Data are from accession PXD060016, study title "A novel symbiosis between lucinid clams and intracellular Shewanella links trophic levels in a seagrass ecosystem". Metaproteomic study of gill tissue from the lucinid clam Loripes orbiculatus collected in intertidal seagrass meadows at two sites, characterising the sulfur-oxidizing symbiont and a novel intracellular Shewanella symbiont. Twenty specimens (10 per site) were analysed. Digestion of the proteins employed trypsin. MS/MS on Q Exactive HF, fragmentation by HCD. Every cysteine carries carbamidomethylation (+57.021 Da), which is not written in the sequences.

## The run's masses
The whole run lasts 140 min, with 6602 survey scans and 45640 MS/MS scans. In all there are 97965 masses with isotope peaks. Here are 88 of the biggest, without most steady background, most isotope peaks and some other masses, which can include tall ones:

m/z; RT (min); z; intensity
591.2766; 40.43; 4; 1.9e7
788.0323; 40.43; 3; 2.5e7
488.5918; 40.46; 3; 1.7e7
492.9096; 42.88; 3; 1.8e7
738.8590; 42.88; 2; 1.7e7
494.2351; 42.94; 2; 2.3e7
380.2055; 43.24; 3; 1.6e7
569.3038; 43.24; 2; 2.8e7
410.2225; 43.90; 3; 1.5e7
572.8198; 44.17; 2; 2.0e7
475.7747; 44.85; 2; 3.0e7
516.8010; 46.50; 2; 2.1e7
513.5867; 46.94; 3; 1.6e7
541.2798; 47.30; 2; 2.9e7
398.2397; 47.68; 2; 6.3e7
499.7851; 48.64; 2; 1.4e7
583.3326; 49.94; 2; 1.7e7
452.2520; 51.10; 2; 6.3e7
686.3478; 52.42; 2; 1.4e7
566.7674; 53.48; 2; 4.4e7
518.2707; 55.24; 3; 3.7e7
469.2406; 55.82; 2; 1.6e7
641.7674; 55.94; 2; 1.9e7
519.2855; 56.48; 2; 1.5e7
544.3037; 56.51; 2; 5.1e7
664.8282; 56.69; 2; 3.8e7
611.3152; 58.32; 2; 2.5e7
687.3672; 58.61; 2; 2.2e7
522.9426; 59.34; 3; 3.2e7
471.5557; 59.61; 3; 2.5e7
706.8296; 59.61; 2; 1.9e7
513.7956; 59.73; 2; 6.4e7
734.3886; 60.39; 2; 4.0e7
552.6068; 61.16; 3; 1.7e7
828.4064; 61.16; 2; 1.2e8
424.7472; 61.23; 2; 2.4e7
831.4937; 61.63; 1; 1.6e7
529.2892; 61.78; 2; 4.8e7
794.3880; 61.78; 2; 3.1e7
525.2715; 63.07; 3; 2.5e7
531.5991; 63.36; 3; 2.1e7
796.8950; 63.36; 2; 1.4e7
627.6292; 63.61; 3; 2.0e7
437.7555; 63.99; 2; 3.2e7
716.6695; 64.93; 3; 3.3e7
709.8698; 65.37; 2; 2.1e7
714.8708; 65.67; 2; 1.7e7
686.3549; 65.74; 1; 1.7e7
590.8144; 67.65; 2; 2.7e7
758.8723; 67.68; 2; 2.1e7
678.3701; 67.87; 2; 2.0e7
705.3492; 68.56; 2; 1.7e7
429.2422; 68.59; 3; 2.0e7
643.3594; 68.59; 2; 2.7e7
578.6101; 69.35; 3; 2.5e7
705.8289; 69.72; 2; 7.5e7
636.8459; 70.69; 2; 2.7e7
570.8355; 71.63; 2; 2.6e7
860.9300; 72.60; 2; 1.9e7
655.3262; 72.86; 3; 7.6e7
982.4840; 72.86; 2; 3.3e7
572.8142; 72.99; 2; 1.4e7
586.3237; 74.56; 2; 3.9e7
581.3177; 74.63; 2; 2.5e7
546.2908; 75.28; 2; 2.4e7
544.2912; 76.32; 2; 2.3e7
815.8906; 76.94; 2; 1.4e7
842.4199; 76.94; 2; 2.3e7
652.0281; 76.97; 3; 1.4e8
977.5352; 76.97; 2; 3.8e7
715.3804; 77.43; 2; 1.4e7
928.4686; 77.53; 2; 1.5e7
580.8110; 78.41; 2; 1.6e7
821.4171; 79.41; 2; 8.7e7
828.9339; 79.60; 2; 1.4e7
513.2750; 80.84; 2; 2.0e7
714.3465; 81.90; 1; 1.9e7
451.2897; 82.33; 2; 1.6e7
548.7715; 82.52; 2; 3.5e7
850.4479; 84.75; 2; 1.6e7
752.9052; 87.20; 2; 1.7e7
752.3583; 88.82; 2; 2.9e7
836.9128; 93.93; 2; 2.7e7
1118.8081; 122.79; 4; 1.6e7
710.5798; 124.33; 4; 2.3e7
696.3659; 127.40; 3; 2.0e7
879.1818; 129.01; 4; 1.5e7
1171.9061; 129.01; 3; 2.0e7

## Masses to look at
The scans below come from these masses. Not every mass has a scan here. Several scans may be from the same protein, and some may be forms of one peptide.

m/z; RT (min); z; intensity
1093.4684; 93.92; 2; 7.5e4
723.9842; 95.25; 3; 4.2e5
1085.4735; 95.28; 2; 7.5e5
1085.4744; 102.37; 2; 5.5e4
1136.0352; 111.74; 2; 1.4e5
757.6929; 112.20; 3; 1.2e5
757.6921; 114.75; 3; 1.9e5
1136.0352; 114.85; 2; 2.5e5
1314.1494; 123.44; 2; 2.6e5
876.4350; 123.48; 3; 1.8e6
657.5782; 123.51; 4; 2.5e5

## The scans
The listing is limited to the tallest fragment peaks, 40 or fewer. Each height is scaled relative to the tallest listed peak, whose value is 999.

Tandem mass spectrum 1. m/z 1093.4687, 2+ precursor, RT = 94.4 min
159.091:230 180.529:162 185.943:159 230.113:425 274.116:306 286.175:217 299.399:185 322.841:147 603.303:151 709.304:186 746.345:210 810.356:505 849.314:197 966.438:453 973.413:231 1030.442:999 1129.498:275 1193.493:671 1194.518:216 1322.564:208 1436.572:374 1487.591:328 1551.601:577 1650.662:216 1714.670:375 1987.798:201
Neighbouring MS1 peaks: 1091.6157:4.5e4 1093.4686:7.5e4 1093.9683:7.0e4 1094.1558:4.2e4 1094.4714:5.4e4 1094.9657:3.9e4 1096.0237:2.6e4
Ion assignments:
W immonium: 159.091
internal SW: 274.116
b3: 286.175
y5: 709.304
y6: 810.356
y13-NH3^2: 849.314
y8-CH4SO: 966.438
y7: 973.413
y8: 1030.442
y9-CH4SO: 1129.498
y9: 1193.493
y10: 1322.564
y11: 1436.572
y12: 1551.601
y13-CH4SO: 1650.662
y13: 1714.670
y15: 1987.798
Putative peptide: VVSWYDNEYGYTCNM[+15.9949]LR (high, 99%)
Source protein: Glyceraldehyde-3-phosphate dehydrogenase (gap, A0A9E4N6D2, Candidatus Thiodiazotropha)

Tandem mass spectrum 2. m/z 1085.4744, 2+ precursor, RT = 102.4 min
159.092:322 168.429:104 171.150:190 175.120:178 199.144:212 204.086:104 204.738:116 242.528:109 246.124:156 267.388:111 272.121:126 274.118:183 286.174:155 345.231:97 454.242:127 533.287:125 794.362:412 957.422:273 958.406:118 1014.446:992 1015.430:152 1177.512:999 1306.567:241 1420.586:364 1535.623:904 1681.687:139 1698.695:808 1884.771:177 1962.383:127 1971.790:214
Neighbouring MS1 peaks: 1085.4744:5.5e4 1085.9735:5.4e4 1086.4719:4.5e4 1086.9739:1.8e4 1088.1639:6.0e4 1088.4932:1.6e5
Relative to scan 1, this peptide measures about 15.99 Da lighter. Recurring here: that scan's b3. Moved by the same mass: that scan's y6 to 794.362, y7 to 957.422, y8 to 1014.446, y9 to 1177.512, y10 to 1306.567.
Ion assignments:
W immonium: 159.092
a2: 171.150
y1: 175.120
b2: 199.144
internal SW-CO: 246.124
internal SW: 274.118
b3: 286.174
b4-H2O: 454.242
y4: 533.287
y6: 794.362
y7: 957.422
y8: 1014.446
y9: 1177.512
y10: 1306.567
y11: 1420.586
y12: 1535.623
y13-NH3: 1681.687
y13: 1698.695
y14: 1884.771
y15: 1971.790
Putative peptide: VVSWYDNEYGYTCNMLR (high, 99%)
Source protein: Glyceraldehyde-3-phosphate dehydrogenase (gap, A0A9E4N6D2, Candidatus Thiodiazotropha)

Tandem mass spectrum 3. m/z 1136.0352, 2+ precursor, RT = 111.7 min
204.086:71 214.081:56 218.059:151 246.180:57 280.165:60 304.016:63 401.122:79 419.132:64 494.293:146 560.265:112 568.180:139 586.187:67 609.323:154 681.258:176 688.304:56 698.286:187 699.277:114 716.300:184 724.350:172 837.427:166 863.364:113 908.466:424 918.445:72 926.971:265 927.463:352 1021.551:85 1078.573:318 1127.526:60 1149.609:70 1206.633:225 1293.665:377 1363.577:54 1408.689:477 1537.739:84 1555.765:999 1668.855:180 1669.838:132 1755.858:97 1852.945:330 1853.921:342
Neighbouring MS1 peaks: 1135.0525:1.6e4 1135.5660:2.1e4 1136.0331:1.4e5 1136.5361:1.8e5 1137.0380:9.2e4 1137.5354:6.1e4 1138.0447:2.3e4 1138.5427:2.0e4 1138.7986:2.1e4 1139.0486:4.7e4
Ion assignments:
b2: 218.059
y2: 246.180
b4-H2O: 401.122
b4: 419.132
y4: 494.293
internal PSIFD: 560.265
b6-NH3: 586.187
y5: 609.323
a7: 688.304
b7-H2O: 698.286
b7-NH3: 699.277
b7: 716.300
y6: 724.350
y7: 837.427
b8: 863.364
y8: 908.466
y18-NH3^2: 918.445
y18^2: 926.971
y9: 1021.551
y10: 1078.573
p-NH3^2: 1127.526
y11: 1149.609
y12: 1206.633
y13: 1293.665
b14: 1363.577
y14: 1408.689
y15-H2O: 1537.739
y15: 1555.765
y16: 1668.855
y17: 1755.858
y18: 1852.945
Putative peptide: GCSNPSIFDSGAGIALDDTFVK (high, 99%)
Source protein: Glyceraldehyde-3-phosphate dehydrogenase (gap, A0A9E4N6D2, Candidatus Thiodiazotropha)

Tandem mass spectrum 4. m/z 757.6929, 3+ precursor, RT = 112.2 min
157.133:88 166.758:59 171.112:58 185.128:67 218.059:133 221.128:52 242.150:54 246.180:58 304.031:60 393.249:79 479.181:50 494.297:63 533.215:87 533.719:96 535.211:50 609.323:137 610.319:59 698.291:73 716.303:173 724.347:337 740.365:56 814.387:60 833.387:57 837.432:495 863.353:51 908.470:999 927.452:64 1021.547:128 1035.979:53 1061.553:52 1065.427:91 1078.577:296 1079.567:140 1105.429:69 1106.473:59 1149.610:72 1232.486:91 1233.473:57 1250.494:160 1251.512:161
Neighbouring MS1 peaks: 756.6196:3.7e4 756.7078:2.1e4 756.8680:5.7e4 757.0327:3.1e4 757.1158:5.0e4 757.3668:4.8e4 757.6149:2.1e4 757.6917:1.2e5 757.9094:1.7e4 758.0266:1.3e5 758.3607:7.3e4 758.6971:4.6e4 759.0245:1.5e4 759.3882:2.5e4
The same neutral mass as scan 3, at another charge and at about the same time. Shared peaks include scan 3's y4, y5, y6, y7, y8, y9, y10 and y11.
Ion assignments:
internal IA-CO: 157.133
internal GI: 171.112
internal IA: 185.128
b2: 218.059
internal AGI: 242.150
y2: 246.180
y3: 393.249
y4: 494.297
y5: 609.323
b7-H2O: 698.291
b7: 716.303
y6: 724.347
y7: 837.432
y8: 908.470
y9: 1021.547
y10-NH3: 1061.553
b10: 1065.427
y10: 1078.577
b11-NH3: 1105.429
y11: 1149.610
b13-H2O: 1232.486
b13-NH3: 1233.473
b13: 1250.494
Putative peptide: GCSNPSIFDSGAGIALDDTFVK (high, 99%)
Source protein: Glyceraldehyde-3-phosphate dehydrogenase (gap, A0A9E4N6D2, Candidatus Thiodiazotropha)

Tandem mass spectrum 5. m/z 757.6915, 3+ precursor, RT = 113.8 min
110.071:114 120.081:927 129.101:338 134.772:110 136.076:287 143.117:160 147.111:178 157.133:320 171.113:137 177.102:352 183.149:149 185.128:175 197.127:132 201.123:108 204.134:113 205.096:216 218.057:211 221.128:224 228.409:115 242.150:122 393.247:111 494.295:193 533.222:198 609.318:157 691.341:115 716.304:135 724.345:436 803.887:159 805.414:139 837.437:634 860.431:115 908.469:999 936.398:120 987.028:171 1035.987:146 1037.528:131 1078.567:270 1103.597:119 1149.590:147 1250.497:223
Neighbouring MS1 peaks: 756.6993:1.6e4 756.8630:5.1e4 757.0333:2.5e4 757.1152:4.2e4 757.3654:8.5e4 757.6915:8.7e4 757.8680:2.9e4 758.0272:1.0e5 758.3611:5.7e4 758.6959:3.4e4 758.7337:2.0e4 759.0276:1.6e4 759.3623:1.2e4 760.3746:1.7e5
Same neutral mass as scan 3, at another charge, but 2 min later. The peaks in common include scan 3's b7, y4, y5, y6, y7, y8, y10 and y11.
Ion assignments:
F immonium: 120.081
y1-H2O: 129.101
internal GI-CO: 143.117
y1: 147.111
internal IA-CO: 157.133
internal GI: 171.113
internal IA: 185.128
y3^2: 197.127
internal SI: 201.123
b2: 218.057
internal AGI: 242.150
y3: 393.247
y4: 494.295
y5: 609.318
b7: 716.304
y6: 724.345
y7: 837.437
y8: 908.469
y10: 1078.567
y11: 1149.590
b13: 1250.497
Putative peptide: GCSNPSIFDSGAGIALDDTFVK (high, 99%)
Source protein: Glyceraldehyde-3-phosphate dehydrogenase (gap, A0A9E4N6D2, Candidatus Thiodiazotropha)

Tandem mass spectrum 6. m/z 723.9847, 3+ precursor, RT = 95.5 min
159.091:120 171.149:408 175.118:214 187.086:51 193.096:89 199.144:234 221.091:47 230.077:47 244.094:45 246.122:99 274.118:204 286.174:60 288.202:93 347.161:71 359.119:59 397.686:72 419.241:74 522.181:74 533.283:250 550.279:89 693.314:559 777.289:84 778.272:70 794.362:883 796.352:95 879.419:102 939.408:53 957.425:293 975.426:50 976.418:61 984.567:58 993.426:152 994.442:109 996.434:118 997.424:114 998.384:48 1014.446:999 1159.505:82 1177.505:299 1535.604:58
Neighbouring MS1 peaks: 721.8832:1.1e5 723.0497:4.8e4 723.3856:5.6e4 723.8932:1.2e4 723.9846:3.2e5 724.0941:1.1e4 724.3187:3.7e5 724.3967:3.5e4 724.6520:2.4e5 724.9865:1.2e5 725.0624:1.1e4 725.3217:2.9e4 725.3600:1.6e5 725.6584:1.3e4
The same neutral mass as scan 2, at another charge, but 7 min earlier. Shared peaks include that scan's b2, b3, y1, y4, y6, y7, y8 and y9.
Ion assignments:
W immonium: 159.091
a2: 171.149
y1: 175.118
internal YG-CO: 193.096
b2: 199.144
internal YG: 221.091
internal DN: 230.077
internal NE: 244.094
internal SW-CO: 246.122
internal SW: 274.118
b3: 286.174
y2: 288.202
y5^2: 347.161
internal DNE: 359.119
y6^2: 397.686
y3: 419.241
internal YDNE: 522.181
y4: 533.283
y5: 693.314
y6: 794.362
y7-H2O: 939.408
y7: 957.425
b8: 993.426
y8-H2O: 996.434
y8-NH3: 997.424
y8: 1014.446
y9-H2O: 1159.505
y9: 1177.505
Putative peptide: VVSWYDNEYGYTCNMLR (high, 99%)
Source protein: Glyceraldehyde-3-phosphate dehydrogenase (gap, A0A9E4N6D2, Candidatus Thiodiazotropha)

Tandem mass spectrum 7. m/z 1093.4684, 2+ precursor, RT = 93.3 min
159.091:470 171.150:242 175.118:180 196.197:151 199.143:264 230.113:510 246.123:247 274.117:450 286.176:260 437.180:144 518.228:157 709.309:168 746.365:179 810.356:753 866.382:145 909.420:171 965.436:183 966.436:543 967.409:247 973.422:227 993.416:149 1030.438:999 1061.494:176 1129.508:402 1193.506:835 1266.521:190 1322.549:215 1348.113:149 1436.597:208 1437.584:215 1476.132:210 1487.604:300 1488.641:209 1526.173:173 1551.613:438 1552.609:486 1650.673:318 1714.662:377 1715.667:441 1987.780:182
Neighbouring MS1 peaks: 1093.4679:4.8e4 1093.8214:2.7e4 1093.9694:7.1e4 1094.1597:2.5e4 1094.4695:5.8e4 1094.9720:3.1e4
Same precursor as scan 1. The peaks in common include scan 1's y7, y8, y9, y10, y11, y12, y13 and y15.
Ion assignments:
W immonium: 159.091
a2: 171.150
y1: 175.118
b2: 199.143
internal SW-CO: 246.123
internal SW: 274.117
b3: 286.176
internal SWY: 437.180
y5: 709.309
y6: 810.356
y7-CH4SO: 909.420
a8: 965.436
y8-CH4SO: 966.436
y7: 973.422
b8: 993.416
y8: 1030.438
y9-CH4SO: 1129.508
y9: 1193.506
y10: 1322.549
y11: 1436.597
y12: 1551.613
y12 iso1: 1552.609
y13-CH4SO: 1650.673
y13: 1714.662
y13 iso1: 1715.667
y15: 1987.780
Putative peptide: VVSWYDNEYGYTCNM[+15.9949]LR (high, 99%)
Source protein: Glyceraldehyde-3-phosphate dehydrogenase (gap, A0A9E4N6D2, Candidatus Thiodiazotropha)

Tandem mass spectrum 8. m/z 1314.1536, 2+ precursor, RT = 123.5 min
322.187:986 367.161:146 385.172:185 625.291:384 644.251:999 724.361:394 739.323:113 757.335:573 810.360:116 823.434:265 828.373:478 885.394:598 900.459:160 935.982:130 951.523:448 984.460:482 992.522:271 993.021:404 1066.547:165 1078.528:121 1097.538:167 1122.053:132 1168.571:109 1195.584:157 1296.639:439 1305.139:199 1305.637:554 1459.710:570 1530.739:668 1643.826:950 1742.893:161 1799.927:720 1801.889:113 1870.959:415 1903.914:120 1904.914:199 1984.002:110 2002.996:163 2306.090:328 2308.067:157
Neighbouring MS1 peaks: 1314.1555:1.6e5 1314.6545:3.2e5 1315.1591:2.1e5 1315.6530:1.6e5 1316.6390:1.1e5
Ion assignments:
y2: 322.187
b4-H2O: 367.161
b4: 385.172
y5: 625.291
b7: 644.251
y6: 724.361
b8-H2O: 739.323
b8: 757.335
b9-H2O: 810.360
y7: 823.434
b9: 828.373
b10: 885.394
y16^2: 900.459
y17^2: 935.982
y8: 951.523
b11: 984.460
y18^2: 992.522
y18^2 iso1: 993.021
y9: 1066.547
y20^2: 1078.528
b12: 1097.538
y21^2: 1122.053
b13: 1168.571
y10: 1195.584
y11: 1296.639
p-H2O^2: 1305.139
p-NH3^2: 1305.637
y12: 1459.710
y13: 1530.739
y14: 1643.826
y15: 1742.893
y16: 1799.927
y17: 1870.959
b19: 1903.914
b19 iso1: 1904.914
b20: 2002.996
b23: 2306.090
Putative peptide: [+26.0157]-AASESGDLAGVLAYTEDKVVSTDFR (low, 60%)
Source protein: Glyceraldehyde-3-phosphate dehydrogenase (gap, A0A9E4N6D2, Candidatus Thiodiazotropha), if the peptide is right

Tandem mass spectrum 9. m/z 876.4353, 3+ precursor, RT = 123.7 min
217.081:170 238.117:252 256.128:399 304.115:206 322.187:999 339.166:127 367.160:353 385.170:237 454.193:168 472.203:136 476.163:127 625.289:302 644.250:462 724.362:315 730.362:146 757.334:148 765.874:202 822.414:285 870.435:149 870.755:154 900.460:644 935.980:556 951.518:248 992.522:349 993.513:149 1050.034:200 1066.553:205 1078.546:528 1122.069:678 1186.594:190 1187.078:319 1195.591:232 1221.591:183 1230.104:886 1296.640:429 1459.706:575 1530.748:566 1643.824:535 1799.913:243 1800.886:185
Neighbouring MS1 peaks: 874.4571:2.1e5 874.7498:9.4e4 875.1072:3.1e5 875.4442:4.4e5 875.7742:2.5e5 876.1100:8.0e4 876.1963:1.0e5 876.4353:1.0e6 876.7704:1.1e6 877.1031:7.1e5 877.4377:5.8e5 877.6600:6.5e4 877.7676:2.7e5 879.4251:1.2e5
Ion assignments:
internal SE: 217.081
b3-H2O: 238.117
b3: 256.128
internal SES: 304.115
y2: 322.187
b4-H2O: 367.160
b4: 385.170
b5-H2O: 454.193
b5: 472.203
y5: 625.289
b7: 644.250
y6: 724.362
y12^2: 730.362
b8: 757.334
y13^2: 765.874
y14^2: 822.414
p-H2O^3: 870.435
p-NH3^3: 870.755
y16^2: 900.460
y17^2: 935.980
y8: 951.518
y18^2: 992.522
y19^2: 1050.034
y9: 1066.553
y20^2: 1078.546
y21^2: 1122.069
y10: 1195.591
y23-NH3^2: 1221.591
y23^2: 1230.104
y11: 1296.640
y12: 1459.706
y13: 1530.748
y14: 1643.824
y16: 1799.913
Putative peptide: [+26.0157]-AASESGDLAGVLAYTEDKVVSTDFR (fairly high, 90%)
Source protein: Glyceraldehyde-3-phosphate dehydrogenase (gap, A0A9E4N6D2, Candidatus Thiodiazotropha)

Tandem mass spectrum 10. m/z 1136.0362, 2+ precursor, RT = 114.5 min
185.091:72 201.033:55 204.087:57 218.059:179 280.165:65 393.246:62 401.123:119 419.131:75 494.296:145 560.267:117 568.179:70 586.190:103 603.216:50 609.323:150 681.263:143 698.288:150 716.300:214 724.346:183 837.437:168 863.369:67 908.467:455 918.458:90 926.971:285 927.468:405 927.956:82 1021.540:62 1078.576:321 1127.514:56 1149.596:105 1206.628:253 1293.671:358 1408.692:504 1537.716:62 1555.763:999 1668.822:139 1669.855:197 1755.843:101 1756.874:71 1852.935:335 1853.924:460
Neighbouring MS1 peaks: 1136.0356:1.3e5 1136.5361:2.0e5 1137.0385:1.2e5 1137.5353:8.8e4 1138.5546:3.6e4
The same neutral mass as scan 4, in a different charge state, but 2 min later. Shared peaks include that scan's y4, y5, y6, y7, y8, y9, y10 and y11.
Ion assignments:
internal PS: 185.091
b2: 218.059
y3: 393.246
b4-H2O: 401.123
b4: 419.131
y4: 494.296
internal PSIFD: 560.267
b6-NH3: 586.190
b6: 603.216
y5: 609.323
b7-H2O: 698.288
b7: 716.300
y6: 724.346
y7: 837.437
b8: 863.369
y8: 908.467
y18-NH3^2: 918.458
y18^2: 926.971
y18^2 iso1: 927.468
y9: 1021.540
y10: 1078.576
p-NH3^2: 1127.514
y11: 1149.596
y12: 1206.628
y13: 1293.671
y14: 1408.692
y15: 1555.763
y16: 1668.822
y18: 1852.935
y18 iso1: 1853.924
Putative peptide: GCSNPSIFDSGAGIALDDTFVK (high, 99%)
Source protein: Glyceraldehyde-3-phosphate dehydrogenase (gap, A0A9E4N6D2, Candidatus Thiodiazotropha)

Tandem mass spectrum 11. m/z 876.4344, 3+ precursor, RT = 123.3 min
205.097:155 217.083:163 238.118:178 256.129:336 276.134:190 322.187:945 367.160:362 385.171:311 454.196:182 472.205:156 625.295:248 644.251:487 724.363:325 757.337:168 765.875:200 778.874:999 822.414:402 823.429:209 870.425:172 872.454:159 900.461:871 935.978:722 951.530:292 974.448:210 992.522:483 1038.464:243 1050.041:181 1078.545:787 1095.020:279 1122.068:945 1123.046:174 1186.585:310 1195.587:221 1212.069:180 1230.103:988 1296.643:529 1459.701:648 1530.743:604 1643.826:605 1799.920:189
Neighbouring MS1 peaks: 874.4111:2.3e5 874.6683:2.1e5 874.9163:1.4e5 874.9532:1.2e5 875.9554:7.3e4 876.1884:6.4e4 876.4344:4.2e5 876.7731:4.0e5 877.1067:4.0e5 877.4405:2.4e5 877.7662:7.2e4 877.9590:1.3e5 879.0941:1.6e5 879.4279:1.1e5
Same precursor as scan 9 and at about the same time. The peaks in common include scan 9's y16, y16^2, y17^2, y18^2, y19^2, y20^2, y21^2 and y23^2.
Ion assignments:
internal SE: 217.083
b3-H2O: 238.118
b3: 256.129
y2: 322.187
b4-H2O: 367.160
b4: 385.171
b5-H2O: 454.196
b5: 472.205
y5: 625.295
b7: 644.251
y6: 724.363
b8: 757.337
y13^2: 765.875
y14^2: 822.414
y7: 823.429
p-H2O^3: 870.425
y16^2: 900.461
y17^2: 935.978
y8: 951.530
y18^2: 992.522
y19^2: 1050.041
y20^2: 1078.545
y21^2: 1122.068
y22^2: 1186.585
y10: 1195.587
y23^2: 1230.103
y11: 1296.643
y12: 1459.701
y13: 1530.743
y14: 1643.826
y16: 1799.920
Putative peptide: [+26.0157]-AASESGDLAGVLAYTEDKVVSTDFR (medium, 80%)
Source protein: Glyceraldehyde-3-phosphate dehydrogenase (gap, A0A9E4N6D2, Candidatus Thiodiazotropha), if the peptide is right

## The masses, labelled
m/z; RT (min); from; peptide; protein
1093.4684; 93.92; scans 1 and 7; VVSWYDNEYGYTCNM[+15.9949]LR; gap
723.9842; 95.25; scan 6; VVSWYDNEYGYTCNMLR; gap
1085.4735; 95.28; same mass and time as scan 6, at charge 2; VVSWYDNEYGYTCNMLR; gap
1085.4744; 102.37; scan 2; VVSWYDNEYGYTCNMLR; gap
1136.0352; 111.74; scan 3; GCSNPSIFDSGAGIALDDTFVK; gap
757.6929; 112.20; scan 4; GCSNPSIFDSGAGIALDDTFVK; gap
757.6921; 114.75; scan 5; GCSNPSIFDSGAGIALDDTFVK; gap
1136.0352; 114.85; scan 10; GCSNPSIFDSGAGIALDDTFVK; gap
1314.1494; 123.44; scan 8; [+26.0157]-AASESGDLAGVLAYTEDKVVSTDFR (uncertain); gap, if the peptide is right
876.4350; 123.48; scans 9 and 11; [+26.0157]-AASESGDLAGVLAYTEDKVVSTDFR; gap
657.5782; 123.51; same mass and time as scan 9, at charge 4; [+26.0157]-AASESGDLAGVLAYTEDKVVSTDFR; gap

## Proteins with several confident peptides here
- Scans 1, 2, 3, 4, 5, 6, 7, 9 and 10: 3 peptides of Glyceraldehyde-3-phosphate dehydrogenase (gap, A0A9E4N6D2, Candidatus Thiodiazotropha). These scans cover residues 263-326 of its 333 residues. Scans 8 and 11 may belong here too.